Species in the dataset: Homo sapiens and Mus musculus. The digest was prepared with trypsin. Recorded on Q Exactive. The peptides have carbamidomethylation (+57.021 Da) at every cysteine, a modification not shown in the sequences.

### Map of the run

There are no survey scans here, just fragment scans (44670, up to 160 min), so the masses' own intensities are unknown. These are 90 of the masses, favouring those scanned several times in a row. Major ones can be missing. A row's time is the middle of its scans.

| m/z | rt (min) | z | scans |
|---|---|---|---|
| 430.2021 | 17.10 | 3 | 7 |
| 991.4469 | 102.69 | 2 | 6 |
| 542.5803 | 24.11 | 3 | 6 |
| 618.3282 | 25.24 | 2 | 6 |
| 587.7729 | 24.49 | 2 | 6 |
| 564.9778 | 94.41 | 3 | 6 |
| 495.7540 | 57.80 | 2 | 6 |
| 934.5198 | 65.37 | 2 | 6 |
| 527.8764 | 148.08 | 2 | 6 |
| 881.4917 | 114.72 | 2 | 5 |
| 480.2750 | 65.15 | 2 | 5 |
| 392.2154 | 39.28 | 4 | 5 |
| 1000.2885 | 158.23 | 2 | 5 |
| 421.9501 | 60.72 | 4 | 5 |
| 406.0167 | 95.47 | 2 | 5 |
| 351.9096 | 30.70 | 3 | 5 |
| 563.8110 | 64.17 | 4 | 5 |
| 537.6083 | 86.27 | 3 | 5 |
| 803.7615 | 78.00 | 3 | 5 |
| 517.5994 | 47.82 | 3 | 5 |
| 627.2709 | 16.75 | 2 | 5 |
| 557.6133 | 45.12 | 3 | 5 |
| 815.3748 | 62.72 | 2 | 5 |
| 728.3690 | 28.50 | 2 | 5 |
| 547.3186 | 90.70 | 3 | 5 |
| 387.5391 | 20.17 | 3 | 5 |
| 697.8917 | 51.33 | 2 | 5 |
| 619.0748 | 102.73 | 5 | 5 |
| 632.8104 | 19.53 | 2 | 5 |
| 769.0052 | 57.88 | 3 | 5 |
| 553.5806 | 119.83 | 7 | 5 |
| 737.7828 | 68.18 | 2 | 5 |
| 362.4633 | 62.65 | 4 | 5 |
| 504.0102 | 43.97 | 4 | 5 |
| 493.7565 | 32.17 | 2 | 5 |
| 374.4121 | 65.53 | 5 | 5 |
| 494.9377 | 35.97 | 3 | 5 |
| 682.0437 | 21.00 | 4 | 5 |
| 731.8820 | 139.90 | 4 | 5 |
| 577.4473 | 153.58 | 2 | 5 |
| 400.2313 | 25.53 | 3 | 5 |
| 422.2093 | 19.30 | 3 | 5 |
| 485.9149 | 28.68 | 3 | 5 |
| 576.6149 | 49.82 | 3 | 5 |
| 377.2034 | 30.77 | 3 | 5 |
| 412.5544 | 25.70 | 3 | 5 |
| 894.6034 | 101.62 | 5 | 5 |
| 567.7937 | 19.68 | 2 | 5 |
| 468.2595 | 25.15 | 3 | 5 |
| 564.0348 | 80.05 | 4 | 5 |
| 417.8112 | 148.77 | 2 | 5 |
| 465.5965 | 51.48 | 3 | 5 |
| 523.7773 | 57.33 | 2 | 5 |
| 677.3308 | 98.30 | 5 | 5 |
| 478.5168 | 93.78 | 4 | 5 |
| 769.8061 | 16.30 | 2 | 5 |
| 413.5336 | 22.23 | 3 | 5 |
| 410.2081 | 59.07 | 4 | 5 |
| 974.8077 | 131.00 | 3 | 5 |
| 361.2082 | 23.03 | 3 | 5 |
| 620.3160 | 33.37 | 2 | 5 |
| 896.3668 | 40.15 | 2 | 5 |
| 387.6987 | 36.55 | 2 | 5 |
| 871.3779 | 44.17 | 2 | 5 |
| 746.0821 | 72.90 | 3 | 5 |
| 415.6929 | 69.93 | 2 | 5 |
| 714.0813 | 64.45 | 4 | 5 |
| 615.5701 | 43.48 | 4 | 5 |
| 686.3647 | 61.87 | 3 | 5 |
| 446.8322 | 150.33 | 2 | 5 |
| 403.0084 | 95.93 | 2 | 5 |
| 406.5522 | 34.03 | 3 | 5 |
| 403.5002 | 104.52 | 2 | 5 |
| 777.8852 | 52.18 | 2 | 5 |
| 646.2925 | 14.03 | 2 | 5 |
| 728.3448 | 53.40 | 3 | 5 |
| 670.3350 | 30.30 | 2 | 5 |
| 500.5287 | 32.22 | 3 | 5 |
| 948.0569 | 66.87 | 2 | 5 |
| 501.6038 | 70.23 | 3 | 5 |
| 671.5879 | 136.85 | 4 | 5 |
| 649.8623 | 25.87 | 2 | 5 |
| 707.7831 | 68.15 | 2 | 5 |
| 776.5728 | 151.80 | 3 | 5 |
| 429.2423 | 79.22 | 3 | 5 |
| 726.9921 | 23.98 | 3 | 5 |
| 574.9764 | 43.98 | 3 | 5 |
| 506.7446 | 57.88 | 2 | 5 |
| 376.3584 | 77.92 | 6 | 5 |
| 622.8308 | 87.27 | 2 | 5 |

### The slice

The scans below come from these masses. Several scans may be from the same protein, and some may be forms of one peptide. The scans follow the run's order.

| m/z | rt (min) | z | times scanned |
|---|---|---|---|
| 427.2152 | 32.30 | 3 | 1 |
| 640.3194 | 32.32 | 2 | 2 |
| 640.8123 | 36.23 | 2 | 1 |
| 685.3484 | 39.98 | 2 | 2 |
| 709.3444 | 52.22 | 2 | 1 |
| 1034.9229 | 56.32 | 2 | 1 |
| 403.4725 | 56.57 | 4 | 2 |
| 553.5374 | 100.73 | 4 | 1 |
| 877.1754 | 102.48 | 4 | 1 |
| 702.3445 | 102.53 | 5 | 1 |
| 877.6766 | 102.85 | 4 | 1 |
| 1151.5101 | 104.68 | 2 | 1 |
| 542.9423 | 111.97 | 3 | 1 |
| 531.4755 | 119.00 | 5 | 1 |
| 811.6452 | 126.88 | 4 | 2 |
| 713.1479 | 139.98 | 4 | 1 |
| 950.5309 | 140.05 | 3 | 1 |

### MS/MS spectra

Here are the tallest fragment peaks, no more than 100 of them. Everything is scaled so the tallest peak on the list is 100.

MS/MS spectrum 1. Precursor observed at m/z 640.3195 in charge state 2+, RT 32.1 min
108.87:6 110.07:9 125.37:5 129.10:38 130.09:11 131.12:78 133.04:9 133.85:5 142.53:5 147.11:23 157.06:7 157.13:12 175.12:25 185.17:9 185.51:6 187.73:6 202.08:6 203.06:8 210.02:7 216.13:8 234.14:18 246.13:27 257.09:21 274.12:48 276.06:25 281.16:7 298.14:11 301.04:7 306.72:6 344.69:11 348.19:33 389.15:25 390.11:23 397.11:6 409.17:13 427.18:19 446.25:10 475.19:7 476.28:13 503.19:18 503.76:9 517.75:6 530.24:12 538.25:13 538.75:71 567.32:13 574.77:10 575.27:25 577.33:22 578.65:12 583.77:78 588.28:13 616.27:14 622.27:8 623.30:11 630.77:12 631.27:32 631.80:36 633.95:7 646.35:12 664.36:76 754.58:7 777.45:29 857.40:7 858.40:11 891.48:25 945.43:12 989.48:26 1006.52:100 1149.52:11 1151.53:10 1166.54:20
Peak annotations:
* 1006.52 = y9
* 583.77 = y10 2+
* 664.36 = y6
* 274.12 = b2
* 129.10 = y1-H2O
* 348.19 = y3
* 777.45 = y7
* 246.13 = a2
* 989.48 = y9-NH3
* 891.48 = y8
* 389.15 = b3
* 276.06 = int(CD)
* 575.27 = y10-NH3 2+
* 390.11 = int(CDN)
* 147.11 = y1
* 577.33 = y5
* 1166.54 = y10
* 234.14 = y2
* 503.19 = b4
* 616.27 = b5
* 476.28 = y4
* 588.28 = a5
* 646.35 = y6-H2O
* 130.09 = y1-NH3
* 1149.52 = y10-NH3
* 574.77 = y10-H2O 2+
* 446.25 = y8 2+
* 503.76 = y9 2+
* 133.04 = imm C(cam)
* 216.13 = y2-H2O
* 202.08 = int(NS)
First choice: LCDNLSTKNSK - 0.99
Protein: Vitamin D-binding protein (GC, Q3MHN5, Bos taurus), a common contaminant

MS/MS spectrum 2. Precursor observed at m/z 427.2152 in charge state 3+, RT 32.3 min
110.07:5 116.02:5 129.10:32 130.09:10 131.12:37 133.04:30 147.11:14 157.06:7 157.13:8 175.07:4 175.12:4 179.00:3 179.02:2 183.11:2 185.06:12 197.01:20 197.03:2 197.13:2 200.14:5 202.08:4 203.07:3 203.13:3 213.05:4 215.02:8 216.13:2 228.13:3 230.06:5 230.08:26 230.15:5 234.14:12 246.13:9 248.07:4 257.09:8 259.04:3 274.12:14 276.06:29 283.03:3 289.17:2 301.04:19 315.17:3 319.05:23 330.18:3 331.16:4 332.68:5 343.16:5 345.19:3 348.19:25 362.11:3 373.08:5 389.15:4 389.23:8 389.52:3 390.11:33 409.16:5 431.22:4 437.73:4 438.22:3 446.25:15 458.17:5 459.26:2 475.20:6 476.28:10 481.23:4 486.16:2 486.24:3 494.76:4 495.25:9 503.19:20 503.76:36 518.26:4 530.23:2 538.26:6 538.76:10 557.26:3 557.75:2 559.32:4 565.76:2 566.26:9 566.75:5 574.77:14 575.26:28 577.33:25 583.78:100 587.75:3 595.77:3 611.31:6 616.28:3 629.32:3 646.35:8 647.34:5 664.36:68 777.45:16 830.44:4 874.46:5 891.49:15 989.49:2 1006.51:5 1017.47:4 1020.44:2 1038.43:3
Same neutral mass as scan 1, in a different charge state and at about the same time. The peaks in common include that scan's y5, y6, y7, y8, y8 2+, y9, y9 2+ and y10 2+.
Peak annotations:
* 583.78 = y10 2+
* 664.36 = y6
* 503.76 = y9 2+
* 390.11 = int(CDN)
* 129.10 = y1-H2O
* 133.04 = imm C(cam)
* 276.06 = int(CD)
* 575.26 = y10-NH3 2+
* 230.08 = int(DN)
* 577.33 = y5
* 348.19 = y3
* 503.19 = b4
* 777.45 = y7
* 446.25 = y8 2+
* 891.49 = y8
* 274.12 = b2
* 147.11 = y1
* 574.77 = y10-H2O 2+
* 234.14 = y2
* 476.28 = y4
* 130.09 = y1-NH3
* 495.25 = y9-NH3 2+
* 246.13 = a2
* 389.23 = y7 2+
* 646.35 = y6-H2O
* 475.20 = a4
* 343.16 = int(DNL)
* 230.15 = int(TK)
* 647.34 = y6-NH3
* 1006.51 = y9
* 874.46 = y8-NH3
* 200.14 = int(NL-CO)
* 332.68 = y6 2+
* 331.16 = y3-NH3
* 559.32 = y5-H2O
* 202.08 = int(NS)
* 248.07 = int(CD-CO)
* 431.22 = int(STKN)
* 389.15 = b3
* 494.76 = y9-H2O 2+
* 228.13 = int(NL)
* 330.18 = y3-H2O
* 389.52 = y10 3+
* 315.17 = int(NLS)
* 616.28 = b5
* 486.16 = b4-NH3
* 989.49 = y9-NH3
* 289.17 = y5 2+
* 216.13 = y2-H2O
* 459.26 = y4-NH3
First choice: LCDNLSTKNSK - 0.99
Protein: Vitamin D-binding protein (GC, Q3MHN5, Bos taurus), a common contaminant

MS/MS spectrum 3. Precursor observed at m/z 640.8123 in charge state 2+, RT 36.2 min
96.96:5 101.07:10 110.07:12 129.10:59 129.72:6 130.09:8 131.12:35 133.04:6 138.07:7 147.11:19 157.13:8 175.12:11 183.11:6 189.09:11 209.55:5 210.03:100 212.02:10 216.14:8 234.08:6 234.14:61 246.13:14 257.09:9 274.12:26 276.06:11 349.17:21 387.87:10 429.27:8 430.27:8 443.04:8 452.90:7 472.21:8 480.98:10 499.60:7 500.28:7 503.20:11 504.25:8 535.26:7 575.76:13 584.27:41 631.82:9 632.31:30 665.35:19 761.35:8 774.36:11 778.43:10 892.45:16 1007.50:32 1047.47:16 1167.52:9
Compared with scan 1, this peptide measures about 0.99 Da heavier. Shared peaks include that scan's b2, b4, y1 and y2. Moved by the same mass, divided by the ion's charge: scan 1's y3 to 349.17, y6 to 665.35, y7 to 778.43, y9 to 1007.50, y9 2+ to 504.25.
Peak annotations:
* 234.14 = y2
* 129.10 = y1-H2O
* 584.27 = y10 2+
* 1007.50 = y9
* 274.12 = b2
* 349.17 = y3
* 147.11 = y1
* 665.35 = y6
* 1047.47 = b9
* 246.13 = a2
* 575.76 = y10-NH3 2+
* 276.06 = int(CD)
* 189.09 = int(ST)
* 503.20 = b4
* 778.43 = y7
* 1167.52 = y10
* 430.27 = int(LSTK)
* 130.09 = y1-NH3
* 216.14 = y2-H2O
* 504.25 = y9 2+
* 133.04 = imm C(cam)
First choice: LCDNLSTKN[Deamidated]SK - 0.99
Protein: Vitamin D-binding protein (GC, Q3MHN5, Bos taurus), a common contaminant

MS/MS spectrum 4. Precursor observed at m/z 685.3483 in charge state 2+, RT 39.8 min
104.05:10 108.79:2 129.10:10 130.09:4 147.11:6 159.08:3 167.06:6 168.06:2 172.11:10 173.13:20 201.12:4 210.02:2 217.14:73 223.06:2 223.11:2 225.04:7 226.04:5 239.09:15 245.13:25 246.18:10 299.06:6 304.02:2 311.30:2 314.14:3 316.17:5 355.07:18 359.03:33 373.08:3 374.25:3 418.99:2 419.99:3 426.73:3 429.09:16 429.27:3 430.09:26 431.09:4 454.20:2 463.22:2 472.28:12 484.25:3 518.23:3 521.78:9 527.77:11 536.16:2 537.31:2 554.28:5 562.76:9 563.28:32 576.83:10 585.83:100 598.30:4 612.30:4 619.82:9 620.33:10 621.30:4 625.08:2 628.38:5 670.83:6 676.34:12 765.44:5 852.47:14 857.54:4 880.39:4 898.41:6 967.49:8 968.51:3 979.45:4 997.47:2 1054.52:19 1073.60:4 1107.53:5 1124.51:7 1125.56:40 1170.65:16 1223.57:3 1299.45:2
Peak annotations:
* 217.14 = a2
* 1125.56 = y10
* 563.28 = y10 2+
* 245.13 = b2
* 1054.52 = y9
* 852.47 = y7
* 676.34 = prec-H2O 2+
* 472.28 = y4
* 527.77 = y9 2+
* 104.05 = imm M
* 246.18 = y2
* 620.33 = y11 2+ isotope
* 129.10 = y1-H2O
* 619.82 = y11 2+
* 562.76 = b10 2+
* 967.49 = y8
* 1124.51 = b10
* 147.11 = y1
* 898.41 = b8
* 765.44 = y6
* 1107.53 = y10-H2O
* 554.28 = y10-H2O 2+
* 316.17 = b3
* 628.38 = y5
* 130.09 = y1-NH3
* 612.30 = b11 2+
* 484.25 = y8 2+
* 159.08 = int(AS)
* 518.23 = b5
* 1223.57 = b11
* 426.73 = y7 2+
First choice: MIASDSHRPEVK - 0.99
Protein: Bcl-2-associated transcription factor 1 (BCLAF1, Q9NYF8)

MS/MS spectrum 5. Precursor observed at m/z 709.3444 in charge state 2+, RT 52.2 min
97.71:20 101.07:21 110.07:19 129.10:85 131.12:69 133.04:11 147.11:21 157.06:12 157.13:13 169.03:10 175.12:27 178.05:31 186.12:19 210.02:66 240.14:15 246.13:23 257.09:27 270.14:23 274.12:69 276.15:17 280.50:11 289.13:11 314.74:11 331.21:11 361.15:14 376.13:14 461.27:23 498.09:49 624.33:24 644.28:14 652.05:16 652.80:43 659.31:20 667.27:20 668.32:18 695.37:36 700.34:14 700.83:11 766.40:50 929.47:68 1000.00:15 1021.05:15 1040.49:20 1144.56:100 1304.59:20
Peak annotations:
* 1144.56 = y10
* 129.10 = y1-H2O
* 274.12 = b2
* 929.47 = y8
* 766.40 = y7
* 652.80 = y11 2+
* 695.37 = y6
* 624.33 = y5
* 461.27 = y4
* 246.13 = a2
* 147.11 = y1
* 101.07 = imm Q
* 1304.59 = y11
* 1040.49 = y9-NH3
* 186.12 = int(GK)
* 276.15 = y2
* 644.28 = y11-NH3 2+
* 700.34 = prec-H2O 2+
* 361.15 = b3
* 376.13 = int(CSQ)
* 700.83 = prec-NH3 2+
* 133.04 = imm C(cam)
First choice: ICSQYAAYGKEK - 0.99
Protein: Vitamin D-binding protein (GC, Q3MHN5, Bos taurus), a common contaminant

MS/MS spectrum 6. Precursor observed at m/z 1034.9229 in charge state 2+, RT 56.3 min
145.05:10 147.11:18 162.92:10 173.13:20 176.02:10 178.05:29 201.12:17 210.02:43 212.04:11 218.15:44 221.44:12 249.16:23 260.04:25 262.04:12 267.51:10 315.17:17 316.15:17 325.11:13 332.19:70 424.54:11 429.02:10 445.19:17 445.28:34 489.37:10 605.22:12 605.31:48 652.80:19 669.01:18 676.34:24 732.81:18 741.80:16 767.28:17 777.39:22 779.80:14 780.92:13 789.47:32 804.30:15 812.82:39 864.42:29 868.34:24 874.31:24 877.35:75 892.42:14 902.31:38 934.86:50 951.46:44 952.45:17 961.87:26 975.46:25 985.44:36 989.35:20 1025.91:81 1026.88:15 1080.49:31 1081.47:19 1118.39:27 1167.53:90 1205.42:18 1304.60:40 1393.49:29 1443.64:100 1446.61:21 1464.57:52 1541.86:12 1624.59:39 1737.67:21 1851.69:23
Peak annotations:
* 1167.53 = y11
* 1025.91 = prec-H2O 2+
* 877.35 = y15 2+
* 332.19 = y3
* 934.86 = y16 2+
* 605.31 = y5
* 951.46 = y9
* 218.15 = y2
* 1304.60 = y12
* 812.82 = y14 2+
* 1624.59 = b14
* 902.31 = b7
* 445.28 = y4
* 1080.49 = y10
* 864.42 = y8
* 1393.49 = b12
* 1118.39 = b9
* 961.87 = b17 2+
* 868.34 = y15-H2O 2+
* 676.34 = y6
* 874.31 = a7
* 1851.69 = b16
* 777.39 = y7
* 1446.61 = y13-H2O
* 1737.67 = b15
* 989.35 = b8
* 173.13 = a2
* 652.80 = y12 2+
* 1205.42 = b10
* 147.11 = y1
* 732.81 = y13 2+
* 316.15 = b3
* 201.12 = b2
* 445.19 = b4
* 315.17 = y3-NH3
* 804.30 = y14-NH3 2+
* 605.22 = b5
First choice: SLDECCHSESSTACLNAK - 0.99
Protein: Vitamin D-binding protein (GC, Q3MHN5, Bos taurus), a common contaminant

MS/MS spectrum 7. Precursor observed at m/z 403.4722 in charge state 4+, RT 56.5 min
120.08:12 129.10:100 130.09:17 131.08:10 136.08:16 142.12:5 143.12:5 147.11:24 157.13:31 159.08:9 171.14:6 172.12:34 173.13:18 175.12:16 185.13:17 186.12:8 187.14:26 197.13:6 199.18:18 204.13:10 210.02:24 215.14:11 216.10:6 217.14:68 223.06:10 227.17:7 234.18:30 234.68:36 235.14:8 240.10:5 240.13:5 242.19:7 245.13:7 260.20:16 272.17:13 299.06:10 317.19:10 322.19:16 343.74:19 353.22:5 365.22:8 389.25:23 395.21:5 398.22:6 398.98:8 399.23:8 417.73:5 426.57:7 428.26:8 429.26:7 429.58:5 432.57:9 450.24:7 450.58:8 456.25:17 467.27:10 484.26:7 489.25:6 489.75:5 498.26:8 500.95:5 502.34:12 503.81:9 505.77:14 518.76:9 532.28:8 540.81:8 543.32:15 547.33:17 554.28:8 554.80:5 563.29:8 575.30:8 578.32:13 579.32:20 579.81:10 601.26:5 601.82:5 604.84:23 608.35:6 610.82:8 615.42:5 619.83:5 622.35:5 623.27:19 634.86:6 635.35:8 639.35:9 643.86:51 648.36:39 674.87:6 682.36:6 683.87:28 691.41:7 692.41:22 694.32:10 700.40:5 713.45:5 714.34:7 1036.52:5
Compared with scan 4, the neutral mass is about 241.18 Da heavier. The peaks in common include that scan's b2 and y1. Moved by the same mass, divided by the ion's charge: scan 4's y4 to 713.45 (y6 here), y7 2+ to 547.33 (y9 2+ here), y8 2+ to 604.84 (y10 2+ here), y9 2+ to 648.36 (y11 2+ here), y10 2+ to 683.87 (y12 2+ here).
Peak annotations:
* 129.10 = y1-H2O
* 217.14 = a2
* 648.36 = y11 2+
* 683.87 = y12 2+
* 147.11 = y1
* 604.84 = y10 2+
* 456.25 = y12 3+
* 130.09 = y1-NH3
* 547.33 = y9 2+
* 260.20 = y2
* 639.35 = y11-H2O 2+
* 432.57 = y11 3+
* 503.81 = y8 2+
* 365.22 = y9 3+
* 245.13 = b2
* 242.19 = y2-H2O
* 674.87 = y12-H2O 2+
* 713.45 = y6
First choice: MIASDSHRPEVKLK - 0.99
Protein: Bcl-2-associated transcription factor 1 (BCLAF1, Q9NYF8)

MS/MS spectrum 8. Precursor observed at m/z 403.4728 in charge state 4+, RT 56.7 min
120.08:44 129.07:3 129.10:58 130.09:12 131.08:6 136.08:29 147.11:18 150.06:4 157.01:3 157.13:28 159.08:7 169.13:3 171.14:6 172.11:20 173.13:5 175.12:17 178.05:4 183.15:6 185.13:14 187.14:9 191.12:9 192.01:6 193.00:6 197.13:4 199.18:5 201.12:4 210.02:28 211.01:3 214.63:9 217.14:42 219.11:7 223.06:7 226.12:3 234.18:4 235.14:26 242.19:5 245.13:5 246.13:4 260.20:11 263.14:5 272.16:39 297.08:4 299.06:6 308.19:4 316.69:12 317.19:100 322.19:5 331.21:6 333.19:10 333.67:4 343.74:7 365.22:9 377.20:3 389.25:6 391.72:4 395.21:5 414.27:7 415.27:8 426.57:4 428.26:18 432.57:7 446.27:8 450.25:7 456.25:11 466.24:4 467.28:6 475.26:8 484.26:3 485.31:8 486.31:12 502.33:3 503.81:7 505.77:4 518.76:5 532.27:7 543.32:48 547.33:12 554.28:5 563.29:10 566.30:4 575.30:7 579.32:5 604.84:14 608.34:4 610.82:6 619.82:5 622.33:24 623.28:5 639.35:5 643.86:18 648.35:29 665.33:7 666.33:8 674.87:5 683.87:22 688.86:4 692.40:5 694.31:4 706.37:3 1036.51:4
The same precursor as scan 7 and at about the same time. The peaks in common include that scan's y8 2+, y9 2+, y9 3+, y10 2+, y11 2+, y11 3+, y12 2+ and y12 3+.
Peak annotations:
* 129.10 = y1-H2O
* 217.14 = a2
* 648.35 = y11 2+
* 683.87 = y12 2+
* 147.11 = y1
* 604.84 = y10 2+
* 547.33 = y9 2+
* 130.09 = y1-NH3
* 260.20 = y2
* 456.25 = y12 3+
* 365.22 = y9 3+
* 432.57 = y11 3+
* 503.81 = y8 2+
* 245.13 = b2
* 639.35 = y11-H2O 2+
* 242.19 = y2-H2O
* 674.87 = y12-H2O 2+
First choice: MIASDSHRPEVKLK - 0.99
Protein: Bcl-2-associated transcription factor 1 (BCLAF1, Q9NYF8)

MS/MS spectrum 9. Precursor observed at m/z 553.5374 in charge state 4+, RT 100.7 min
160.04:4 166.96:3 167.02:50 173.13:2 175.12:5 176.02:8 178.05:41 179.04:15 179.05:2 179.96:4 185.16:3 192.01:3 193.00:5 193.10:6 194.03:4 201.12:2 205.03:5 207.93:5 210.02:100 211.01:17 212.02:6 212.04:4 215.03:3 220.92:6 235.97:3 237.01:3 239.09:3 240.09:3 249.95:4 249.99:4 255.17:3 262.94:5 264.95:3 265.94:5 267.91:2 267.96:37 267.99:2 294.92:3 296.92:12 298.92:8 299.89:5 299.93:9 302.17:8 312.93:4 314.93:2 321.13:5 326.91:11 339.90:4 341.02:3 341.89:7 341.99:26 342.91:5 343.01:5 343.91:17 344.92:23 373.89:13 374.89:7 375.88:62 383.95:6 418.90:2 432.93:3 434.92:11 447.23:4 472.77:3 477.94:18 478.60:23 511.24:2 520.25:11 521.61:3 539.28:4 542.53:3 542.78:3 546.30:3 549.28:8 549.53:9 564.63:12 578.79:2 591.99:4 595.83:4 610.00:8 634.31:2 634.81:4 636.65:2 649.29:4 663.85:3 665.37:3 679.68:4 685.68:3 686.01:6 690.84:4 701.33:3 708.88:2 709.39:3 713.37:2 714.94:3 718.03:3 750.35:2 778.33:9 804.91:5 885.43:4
Peak annotations:
* 478.60 = y12 3+
* 564.63 = y14 3+
* 520.25 = b4
* 549.53 = prec-NH3 4+ isotope
* 778.33 = b6
* 302.17 = y5 2+
* 549.28 = prec-NH3 4+
* 686.01 = y17 3+ isotope
* 804.91 = b13 2+
* 175.12 = y1
* 595.83 = y10 2+
* 679.68 = b17 3+
* 649.29 = b5
* 447.23 = y4
* 690.84 = b11 2+
* 521.61 = y13 3+
* 546.30 = y9 2+
* 685.68 = y17 3+
* 472.77 = y8 2+
* 709.39 = y12-NH3 2+ isotope
* 701.33 = y6-NH3
* 665.37 = y11-NH3 2+
* 708.88 = y12-NH3 2+
* 634.31 = b10 2+
* 511.24 = b8 2+
* 636.65 = y16 3+
First choice: RFTDEESRVFLLDRGNTR - 0.99
Protein: Bcl-2-associated transcription factor 1 (BCLAF1, Q9NYF8)

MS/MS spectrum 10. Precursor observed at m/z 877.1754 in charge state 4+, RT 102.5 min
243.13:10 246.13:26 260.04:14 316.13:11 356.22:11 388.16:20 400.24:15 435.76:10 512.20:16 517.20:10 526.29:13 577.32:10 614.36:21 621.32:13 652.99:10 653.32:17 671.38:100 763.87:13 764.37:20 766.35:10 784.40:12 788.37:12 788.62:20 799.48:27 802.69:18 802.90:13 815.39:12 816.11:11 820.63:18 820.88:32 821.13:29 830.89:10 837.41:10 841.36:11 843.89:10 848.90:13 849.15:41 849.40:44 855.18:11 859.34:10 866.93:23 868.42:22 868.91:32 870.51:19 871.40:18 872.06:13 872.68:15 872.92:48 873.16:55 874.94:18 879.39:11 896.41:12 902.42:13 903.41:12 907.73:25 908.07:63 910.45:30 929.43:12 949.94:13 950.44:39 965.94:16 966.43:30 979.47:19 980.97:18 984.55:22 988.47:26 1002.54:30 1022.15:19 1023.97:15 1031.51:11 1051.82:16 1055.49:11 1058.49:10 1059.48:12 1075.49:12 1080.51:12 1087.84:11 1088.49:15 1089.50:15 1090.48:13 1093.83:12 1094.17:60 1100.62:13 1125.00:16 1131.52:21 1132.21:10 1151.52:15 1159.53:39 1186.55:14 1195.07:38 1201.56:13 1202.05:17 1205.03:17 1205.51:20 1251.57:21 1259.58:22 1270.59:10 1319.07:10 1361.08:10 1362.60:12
Peak annotations:
* 671.38 = y6
* 908.07 = y24 3+ isotope
* 873.16 = prec-NH3 4+ isotope
* 872.92 = prec-NH3 4+
* 849.40 = y30 4+ 2nd isotope
* 849.15 = y30 4+ isotope
* 950.44 = y25 3+
* 820.88 = y29 4+ isotope
* 910.45 = y17 2+
* 821.13 = y29 4+ 2nd isotope
* 799.48 = y7
* 907.73 = y24 3+
* 866.93 = y16 2+
* 984.55 = y9
* 614.36 = y5
* 1131.52 = y30 3+
* 788.62 = y28 4+ isotope
* 870.51 = y8
* 820.63 = y29 4+
* 802.69 = y21 3+
* 653.32 = y18 3+ isotope
* 1205.03 = b21 2+
* 1125.00 = b20 2+
* 872.68 = prec-H2O 4+
* 1089.50 = b19 2+
* 400.24 = y7 2+
* 848.90 = y30 4+
* 526.29 = b5-H2O
* 1100.62 = b10
* 1093.83 = y29 3+
* 788.37 = y28 4+
* 356.22 = b3
* 879.39 = b23 3+
* 766.35 = b13-H2O 2+
* 435.76 = y8 2+
* 652.99 = y18 3+
* 843.89 = b14 2+
First choice: ILESTLKSLDECCHSESSTACLNAKGPQLTR - 0.99
Protein: Vitamin D-binding protein (GC, Q3MHN5, Bos taurus), a common contaminant

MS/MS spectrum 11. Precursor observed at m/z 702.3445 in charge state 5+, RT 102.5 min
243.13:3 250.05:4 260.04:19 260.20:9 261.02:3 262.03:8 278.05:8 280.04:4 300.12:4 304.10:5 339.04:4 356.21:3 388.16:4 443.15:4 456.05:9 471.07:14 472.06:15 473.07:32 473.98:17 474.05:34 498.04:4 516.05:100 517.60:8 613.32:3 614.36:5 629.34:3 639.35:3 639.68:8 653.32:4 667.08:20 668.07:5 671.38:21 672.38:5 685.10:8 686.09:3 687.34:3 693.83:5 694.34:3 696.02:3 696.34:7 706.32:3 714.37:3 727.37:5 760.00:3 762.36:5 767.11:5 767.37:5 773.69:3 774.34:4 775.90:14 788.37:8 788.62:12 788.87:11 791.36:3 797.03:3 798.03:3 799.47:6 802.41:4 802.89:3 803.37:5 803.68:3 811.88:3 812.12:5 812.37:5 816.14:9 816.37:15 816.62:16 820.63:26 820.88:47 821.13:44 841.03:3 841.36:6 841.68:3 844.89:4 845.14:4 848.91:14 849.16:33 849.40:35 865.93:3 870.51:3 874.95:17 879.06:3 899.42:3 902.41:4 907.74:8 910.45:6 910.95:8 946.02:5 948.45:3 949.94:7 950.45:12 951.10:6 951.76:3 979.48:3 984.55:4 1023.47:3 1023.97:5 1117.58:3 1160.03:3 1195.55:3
Peak annotations:
* 671.38 = y6
* 950.45 = y25 3+
* 910.95 = y17 2+ isotope
* 907.74 = y24 3+
* 910.45 = y17 2+
* 799.47 = y7
* 841.36 = b22 3+
* 614.36 = y5
* 984.55 = y9
* 802.41 = y15 2+
* 803.68 = b21 3+
* 870.51 = y8
* 706.32 = y19 3+
* 629.34 = y11 2+
* 841.03 = y22 3+
* 356.21 = b3
First choice: ILESTLKSLDECCHSESSTACLNAKGPQLTR via the M+2 peak - 0.90
Protein: Vitamin D-binding protein (GC, Q3MHN5, Bos taurus), a common contaminant

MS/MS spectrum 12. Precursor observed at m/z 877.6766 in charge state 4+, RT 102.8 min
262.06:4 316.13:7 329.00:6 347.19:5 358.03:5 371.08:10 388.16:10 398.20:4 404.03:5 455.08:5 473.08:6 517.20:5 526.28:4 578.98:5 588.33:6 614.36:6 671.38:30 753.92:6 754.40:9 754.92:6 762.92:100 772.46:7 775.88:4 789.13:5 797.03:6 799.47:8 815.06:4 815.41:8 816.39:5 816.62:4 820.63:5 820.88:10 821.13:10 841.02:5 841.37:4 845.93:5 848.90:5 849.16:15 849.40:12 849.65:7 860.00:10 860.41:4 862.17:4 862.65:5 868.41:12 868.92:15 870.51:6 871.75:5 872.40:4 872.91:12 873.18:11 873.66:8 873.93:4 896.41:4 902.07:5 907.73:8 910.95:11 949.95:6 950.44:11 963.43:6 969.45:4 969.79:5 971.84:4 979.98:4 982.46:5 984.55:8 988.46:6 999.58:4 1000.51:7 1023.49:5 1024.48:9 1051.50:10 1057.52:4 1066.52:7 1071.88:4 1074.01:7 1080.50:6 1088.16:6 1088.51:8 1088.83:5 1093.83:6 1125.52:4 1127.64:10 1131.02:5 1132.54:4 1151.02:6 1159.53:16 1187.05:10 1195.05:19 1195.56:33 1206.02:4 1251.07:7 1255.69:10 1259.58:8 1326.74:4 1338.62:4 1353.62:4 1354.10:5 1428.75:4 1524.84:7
Peak annotations:
* 671.38 = y6
* 849.16 = y30 4+ isotope
* 872.91 = prec-NH3 4+
* 950.44 = y25 3+
* 821.13 = y29 4+ 2nd isotope
* 820.88 = y29 4+ isotope
* 984.55 = y9
* 907.73 = y24 3+
* 799.47 = y7
* 870.51 = y8
* 614.36 = y5
* 1080.50 = b19-H2O 2+
* 1093.83 = y29 3+
* 1354.10 = b24 2+
* 820.63 = y29 4+
* 841.02 = y22 3+
* 848.90 = y30 4+
* 841.37 = b22 3+
* 526.28 = b5-H2O
First choice: ILESTLKSLDECCHSESSTACLNAKGPQLTR via the M+2 peak - 0.90
Protein: Vitamin D-binding protein (GC, Q3MHN5, Bos taurus), a common contaminant

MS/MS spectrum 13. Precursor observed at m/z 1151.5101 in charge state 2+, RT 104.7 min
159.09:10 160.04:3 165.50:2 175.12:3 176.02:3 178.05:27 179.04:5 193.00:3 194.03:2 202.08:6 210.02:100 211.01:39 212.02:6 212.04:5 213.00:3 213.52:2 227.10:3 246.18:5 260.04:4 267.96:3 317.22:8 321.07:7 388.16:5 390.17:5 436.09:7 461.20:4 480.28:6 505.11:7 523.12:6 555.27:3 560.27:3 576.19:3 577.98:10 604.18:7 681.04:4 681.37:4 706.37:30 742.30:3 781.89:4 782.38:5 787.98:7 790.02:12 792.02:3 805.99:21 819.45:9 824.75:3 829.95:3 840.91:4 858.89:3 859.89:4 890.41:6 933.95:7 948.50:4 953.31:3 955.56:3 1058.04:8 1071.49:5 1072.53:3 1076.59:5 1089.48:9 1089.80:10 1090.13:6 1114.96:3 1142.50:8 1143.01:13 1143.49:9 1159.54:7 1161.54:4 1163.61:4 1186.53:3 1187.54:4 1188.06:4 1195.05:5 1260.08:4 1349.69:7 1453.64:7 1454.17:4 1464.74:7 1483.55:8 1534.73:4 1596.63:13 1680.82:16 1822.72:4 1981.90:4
Peak annotations:
* 706.37 = y6
* 1680.82 = y14
* 1596.63 = b13
* 1143.01 = prec-NH3 2+
* 819.45 = y7
* 1142.50 = prec-H2O 2+
* 317.22 = y3
* 1483.55 = b12
* 505.11 = b4-H2O
* 1464.74 = y12
* 1349.69 = y11
* 321.07 = b2
* 436.09 = b3
* 933.95 = y16 2+
* 604.18 = b5-H2O
* 480.28 = y4
* 523.12 = b4
* 390.17 = int(PEY)
* 1076.59 = y9
* 246.18 = y2
* 1071.49 = y18 2+
* 948.50 = y8
* 840.91 = y14 2+
* 461.20 = int(PEYA)
* 1822.72 = b15
* 560.27 = int(PEYAV)
* 953.31 = b8
First choice: CCDSVSEDCIKELPEYAVK - 0.99
Protein: Vitamin D-binding protein (GC, Q3MHN5, Bos taurus), a common contaminant

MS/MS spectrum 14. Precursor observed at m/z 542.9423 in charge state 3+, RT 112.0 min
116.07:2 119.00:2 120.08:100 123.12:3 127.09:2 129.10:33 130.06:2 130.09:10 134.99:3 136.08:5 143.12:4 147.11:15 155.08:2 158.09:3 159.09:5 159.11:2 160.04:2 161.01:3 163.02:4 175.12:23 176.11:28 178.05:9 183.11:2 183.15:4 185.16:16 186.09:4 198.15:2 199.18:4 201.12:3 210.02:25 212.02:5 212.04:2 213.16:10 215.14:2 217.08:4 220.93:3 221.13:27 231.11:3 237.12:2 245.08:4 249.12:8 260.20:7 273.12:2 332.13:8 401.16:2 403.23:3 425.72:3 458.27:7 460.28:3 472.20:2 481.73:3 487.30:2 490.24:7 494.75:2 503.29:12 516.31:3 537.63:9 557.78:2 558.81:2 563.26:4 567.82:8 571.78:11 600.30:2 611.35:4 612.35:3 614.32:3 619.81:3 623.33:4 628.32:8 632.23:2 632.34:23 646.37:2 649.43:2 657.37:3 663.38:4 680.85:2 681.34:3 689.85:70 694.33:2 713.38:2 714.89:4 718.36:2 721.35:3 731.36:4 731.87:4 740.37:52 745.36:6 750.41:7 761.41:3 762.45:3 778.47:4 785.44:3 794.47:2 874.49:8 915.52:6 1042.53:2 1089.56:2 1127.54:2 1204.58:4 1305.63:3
Peak annotations:
* 120.08 = imm F
* 689.85 = y11 2+
* 740.37 = y12 2+
* 221.13 = a2
* 175.12 = y1
* 632.34 = y10 2+
* 503.29 = y8 2+
* 249.12 = b2
* 567.82 = y9 2+
* 623.33 = y10-H2O 2+
* 217.08 = int(TD)
* 731.87 = y12-H2O 2+ isotope
* 731.36 = y12-H2O 2+
* 245.08 = int(DE)
* 663.38 = y5
* 681.34 = y11-H2O 2+ isotope
* 231.11 = b2-H2O
* 762.45 = y6
* 403.23 = y3
* 516.31 = y4
* 158.09 = y1-NH3
* 680.85 = y11-H2O 2+
* 273.12 = y2-NH3
* 558.81 = y9-H2O 2+
First choice: FTDEESRVFLLDR - 0.99
Protein: Bcl-2-associated transcription factor 1 (BCLAF1, Q9NYF8)
Probably co-isolated: KADVDAIHEYLLLK, charge 3, m/z 543.31; its peaks: y1 147.11, y2 260.20, b6 600.30, b7 713.38, y6 778.47, y7 915.52

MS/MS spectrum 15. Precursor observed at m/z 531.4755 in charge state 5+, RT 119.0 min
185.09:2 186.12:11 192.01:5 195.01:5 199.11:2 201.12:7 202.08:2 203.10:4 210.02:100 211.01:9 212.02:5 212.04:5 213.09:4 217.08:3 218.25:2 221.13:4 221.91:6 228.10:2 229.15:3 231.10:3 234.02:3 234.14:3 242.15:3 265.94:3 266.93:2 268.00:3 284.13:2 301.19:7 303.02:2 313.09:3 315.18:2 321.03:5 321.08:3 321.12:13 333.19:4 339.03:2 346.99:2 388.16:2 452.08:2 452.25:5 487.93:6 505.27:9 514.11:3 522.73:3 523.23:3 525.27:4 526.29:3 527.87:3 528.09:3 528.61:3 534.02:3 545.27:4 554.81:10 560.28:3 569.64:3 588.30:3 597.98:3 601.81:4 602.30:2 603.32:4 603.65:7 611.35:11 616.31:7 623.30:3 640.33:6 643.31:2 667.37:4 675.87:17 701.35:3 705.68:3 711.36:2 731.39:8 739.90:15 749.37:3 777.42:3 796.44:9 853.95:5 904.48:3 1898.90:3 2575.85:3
Peak annotations:
* 675.87 = y12 2+
* 739.90 = y13 2+
* 611.35 = y11 2+
* 186.12 = b2
* 554.81 = y10 2+
* 505.27 = y9 2+
* 796.44 = y14 2+
* 731.39 = y13-NH3 2+
* 603.65 = y16 3+ isotope
* 616.31 = b6
* 853.95 = y15 2+
* 452.25 = y4
* 667.37 = y12-NH3 2+
* 603.32 = y16 3+
* 333.19 = b3
* 545.27 = b5
* 527.87 = prec-H2O 5+
* 523.23 = b10-NH3 2+
* 522.73 = b10-H2O 2+
* 234.14 = y2
* 904.48 = y16 2+
* 569.64 = y15 3+
* 643.31 = b12-H2O 2+
* 284.13 = int(PDA)
* 315.18 = b3-H2O
First choice: GKFPDATETDLQELVAKRSDFASK - 0.99
Protein: Vitamin D-binding protein (GC, Q3MHN5, Bos taurus), a common contaminant

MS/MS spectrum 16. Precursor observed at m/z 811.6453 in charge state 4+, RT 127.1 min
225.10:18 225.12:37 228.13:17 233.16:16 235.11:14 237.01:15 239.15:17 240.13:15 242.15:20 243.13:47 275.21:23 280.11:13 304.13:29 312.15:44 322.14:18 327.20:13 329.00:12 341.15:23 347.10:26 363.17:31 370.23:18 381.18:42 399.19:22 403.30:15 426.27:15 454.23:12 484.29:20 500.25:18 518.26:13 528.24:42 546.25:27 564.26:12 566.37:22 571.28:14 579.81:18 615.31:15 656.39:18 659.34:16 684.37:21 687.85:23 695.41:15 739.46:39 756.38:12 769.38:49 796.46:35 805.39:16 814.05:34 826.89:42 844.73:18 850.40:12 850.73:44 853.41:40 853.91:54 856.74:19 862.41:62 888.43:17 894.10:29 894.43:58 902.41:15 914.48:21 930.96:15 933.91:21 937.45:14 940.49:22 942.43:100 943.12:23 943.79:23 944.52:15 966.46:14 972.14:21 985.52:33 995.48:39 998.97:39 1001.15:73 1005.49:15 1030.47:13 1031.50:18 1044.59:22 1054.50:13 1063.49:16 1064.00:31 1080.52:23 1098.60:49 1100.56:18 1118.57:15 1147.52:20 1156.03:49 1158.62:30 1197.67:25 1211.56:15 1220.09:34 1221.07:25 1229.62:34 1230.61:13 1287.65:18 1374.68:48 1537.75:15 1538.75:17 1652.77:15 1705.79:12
Peak annotations:
* 942.43 = y15 2+
* 1001.15 = y25 3+
* 862.41 = y14 2+
* 894.43 = y22 3+ isotope
* 853.91 = b15 2+
* 1156.03 = y19 2+
* 769.38 = y12 2+
* 1374.68 = y11
* 243.13 = b2
* 312.15 = b3-H2O
* 826.89 = y13 2+
* 853.41 = y14-H2O 2+
* 998.97 = y16 2+
* 225.12 = b2-H2O
* 796.46 = y6
* 1220.09 = y20 2+
* 1229.62 = b11-H2O
* 363.17 = int(NTF)
* 1064.00 = y17 2+ isotope
* 1158.62 = y9
* 304.13 = int(SSF-H2O)
* 894.10 = y22 3+
* 546.25 = b5-H2O
* 347.10 = int(CAD)
* 687.85 = y11 2+
* 943.12 = y23 3+
* 275.21 = y2
* 399.19 = b4-H2O
* 1044.59 = y8
* 566.37 = y4
* 972.14 = y24 3+
* 933.91 = y15-NH3 2+
* 1147.52 = y19-NH3 2+
* 242.15 = int(IQ)
* 579.81 = y9 2+
* 322.14 = int(SSF)
* 1287.65 = y10
* 1100.56 = b10-H2O
* 1538.75 = y12 isotope
* 659.34 = b6-H2O
* 1063.49 = y17 2+
* 1118.57 = b10
* 1537.75 = y12
* 615.31 = b11-H2O 2+
* 1652.77 = y13
* 695.41 = y5
* 1211.56 = y20-NH3 2+
* 403.30 = y3
* 235.11 = int(SF)
* 1230.61 = b11-NH3
* 1054.50 = y17-H2O 2+
* 564.26 = b5
* 1705.79 = y14-H2O
First choice: ELSSFIQKGQELCADYSENTFTEYKKK - 0.99
Protein: Vitamin D-binding protein (GC, Q3MHN5, Bos taurus), a common contaminant

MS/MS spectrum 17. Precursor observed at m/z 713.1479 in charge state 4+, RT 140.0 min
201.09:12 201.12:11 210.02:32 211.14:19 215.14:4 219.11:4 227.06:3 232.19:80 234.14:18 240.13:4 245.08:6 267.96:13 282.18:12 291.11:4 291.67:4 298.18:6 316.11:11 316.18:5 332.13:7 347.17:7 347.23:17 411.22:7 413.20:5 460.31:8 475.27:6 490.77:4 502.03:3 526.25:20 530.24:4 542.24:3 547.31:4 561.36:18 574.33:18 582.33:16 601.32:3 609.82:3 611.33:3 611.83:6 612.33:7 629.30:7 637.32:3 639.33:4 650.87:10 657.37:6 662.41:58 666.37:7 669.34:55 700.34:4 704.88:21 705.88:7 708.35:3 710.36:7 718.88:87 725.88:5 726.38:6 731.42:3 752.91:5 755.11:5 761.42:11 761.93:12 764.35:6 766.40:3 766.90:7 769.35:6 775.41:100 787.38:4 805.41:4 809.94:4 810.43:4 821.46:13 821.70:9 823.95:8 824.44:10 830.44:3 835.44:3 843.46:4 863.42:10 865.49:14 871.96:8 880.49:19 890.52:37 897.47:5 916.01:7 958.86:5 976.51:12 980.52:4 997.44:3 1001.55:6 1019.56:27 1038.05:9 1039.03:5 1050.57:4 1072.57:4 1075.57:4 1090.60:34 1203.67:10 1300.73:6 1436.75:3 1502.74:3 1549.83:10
Peak annotations:
* 718.88 = b13 2+
* 662.41 = y6
* 669.34 = b12 2+
* 890.52 = y8
* 1090.60 = y10
* 1019.56 = y9
* 526.25 = int(PLAED)
* 880.49 = b16 2+
* 211.14 = int(LP)
* 574.33 = b5
* 234.14 = y2
* 561.36 = y5
* 347.23 = y3
* 282.18 = int(PLA)
* 201.09 = int(AE)
* 201.12 = int(LS)
* 316.11 = int(AED)
* 824.44 = b15 2+ isotope
* 1203.67 = y11
* 1549.83 = b14
* 650.87 = y12 2+
* 1038.05 = b19 2+
* 823.95 = b15 2+
* 460.31 = y4
* 347.17 = b3
* 710.36 = b13-NH3 2+
* 612.33 = b11 2+ isotope
* 916.01 = b17 2+
* 411.22 = int(PLAE)
* 766.90 = b14-NH3 2+
* 298.18 = int(VPT)
* 1001.55 = y9-H2O
* 611.83 = b11 2+
* 1300.73 = y12
* 475.27 = b4
* 245.08 = int(ED)
* 316.18 = int(ITT)
* 215.14 = int(IT)
* 490.77 = b9 2+
* 219.11 = b2
* 547.31 = b10 2+
* 639.33 = int(PLAEDI)
* 1436.75 = b13
* 227.06 = int(ED-H2O)
First choice: FAQKVPTAHLEDVLPLAEDITTILSK - 0.99
Protein: Vitamin D-binding protein (GC, Q3MHN5, Bos taurus), a common contaminant

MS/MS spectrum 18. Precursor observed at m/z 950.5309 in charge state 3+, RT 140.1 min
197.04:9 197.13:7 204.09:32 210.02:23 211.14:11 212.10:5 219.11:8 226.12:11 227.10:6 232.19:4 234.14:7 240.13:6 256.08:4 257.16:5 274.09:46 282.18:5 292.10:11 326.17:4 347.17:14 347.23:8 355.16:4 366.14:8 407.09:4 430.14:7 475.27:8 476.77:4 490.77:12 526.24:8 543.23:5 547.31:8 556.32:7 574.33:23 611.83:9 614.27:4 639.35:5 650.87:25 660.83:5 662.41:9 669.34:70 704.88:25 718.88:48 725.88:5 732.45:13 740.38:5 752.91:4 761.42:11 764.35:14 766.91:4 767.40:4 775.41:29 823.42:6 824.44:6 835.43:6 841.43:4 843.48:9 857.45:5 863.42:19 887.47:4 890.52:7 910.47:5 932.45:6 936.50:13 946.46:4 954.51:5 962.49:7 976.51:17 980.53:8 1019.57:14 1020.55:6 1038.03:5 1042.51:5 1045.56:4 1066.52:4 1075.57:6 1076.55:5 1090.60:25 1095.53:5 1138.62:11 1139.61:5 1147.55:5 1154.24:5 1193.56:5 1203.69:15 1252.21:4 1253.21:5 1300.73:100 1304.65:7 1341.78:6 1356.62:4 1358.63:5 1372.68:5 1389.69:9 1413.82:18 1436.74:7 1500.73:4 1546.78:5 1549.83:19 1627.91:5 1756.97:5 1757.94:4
The same neutral mass as scan 17, in a different charge state and at about the same time. Recurring here: scan 17's y3, y6, y8, y9, y10, y11, y12 and y12 2+.
Peak annotations:
* 1300.73 = y12
* 669.34 = b12 2+
* 718.88 = b13 2+
* 1090.60 = y10
* 650.87 = y12 2+
* 574.33 = b5
* 1549.83 = b14
* 1413.82 = y13
* 1203.69 = y11
* 347.17 = b3
* 1019.57 = y9
* 490.77 = b9 2+
* 211.14 = int(LP)
* 1138.62 = y21 2+
* 611.83 = b11 2+
* 843.48 = b8
* 662.41 = y6
* 347.23 = y3
* 547.31 = b10 2+
* 219.11 = b2
* 980.53 = b9
* 475.27 = b4
* 234.14 = y2
* 197.13 = int(VP)
* 890.52 = y8
* 1436.74 = b13
* 556.32 = b5-H2O
* 1756.97 = y16
* 1627.91 = y15
* 660.83 = b12-NH3 2+
* 282.18 = int(PLA)
* 257.16 = int(QK)
* 766.91 = b14-NH3 2+
* 1252.21 = y23 2+
First choice: FAQKVPTAHLEDVLPLAEDITTILSK - 0.99
Protein: Vitamin D-binding protein (GC, Q3MHN5, Bos taurus), a common contaminant

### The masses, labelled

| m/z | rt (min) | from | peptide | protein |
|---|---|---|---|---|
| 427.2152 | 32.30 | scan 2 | LCDNLSTKNSK | GC of Bos taurus, a contaminant |
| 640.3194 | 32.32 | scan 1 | LCDNLSTKNSK | GC of Bos taurus, a contaminant |
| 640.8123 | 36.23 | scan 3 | LCDNLSTKN[Deamidated]SK | GC of Bos taurus, a contaminant |
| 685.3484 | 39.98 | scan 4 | MIASDSHRPEVK | BCLAF1 |
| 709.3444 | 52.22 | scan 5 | ICSQYAAYGKEK | GC of Bos taurus, a contaminant |
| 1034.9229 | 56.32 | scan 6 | SLDECCHSESSTACLNAK | GC of Bos taurus, a contaminant |
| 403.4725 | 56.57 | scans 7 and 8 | MIASDSHRPEVKLK | BCLAF1 |
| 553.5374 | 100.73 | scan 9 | RFTDEESRVFLLDRGNTR | BCLAF1 |
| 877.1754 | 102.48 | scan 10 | ILESTLKSLDECCHSESSTACLNAKGPQLTR | GC of Bos taurus, a contaminant |
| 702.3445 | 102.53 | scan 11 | ILESTLKSLDECCHSESSTACLNAKGPQLTR via the M+2 peak | GC of Bos taurus, a contaminant |
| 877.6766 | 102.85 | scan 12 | ILESTLKSLDECCHSESSTACLNAKGPQLTR via the M+2 peak | GC of Bos taurus, a contaminant |
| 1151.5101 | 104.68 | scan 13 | CCDSVSEDCIKELPEYAVK | GC of Bos taurus, a contaminant |
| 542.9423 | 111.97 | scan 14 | FTDEESRVFLLDR | BCLAF1 |
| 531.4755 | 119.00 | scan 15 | GKFPDATETDLQELVAKRSDFASK | GC of Bos taurus, a contaminant |
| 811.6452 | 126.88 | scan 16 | ELSSFIQKGQELCADYSENTFTEYKKK | GC of Bos taurus, a contaminant |
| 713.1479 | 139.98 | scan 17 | FAQKVPTAHLEDVLPLAEDITTILSK | GC of Bos taurus, a contaminant |
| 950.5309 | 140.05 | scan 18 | FAQKVPTAHLEDVLPLAEDITTILSK | GC of Bos taurus, a contaminant |

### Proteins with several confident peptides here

- Scans 1, 2, 3, 5, 6, 10, 11, 12, 13, 15, 16, 17 and 18: 8 peptides of Vitamin D-binding protein (GC, Q3MHN5, Bos taurus), a common contaminant. These scans cover residues 219-230, 239-294, 363-420 and 427-450 of its 474 residues.
- Scans 4, 7, 8, 9 and 14: 4 peptides of Bcl-2-associated transcription factor 1 (BCLAF1, Q9NYF8). These scans cover residues 339-356 and 537-550 of its 920 residues.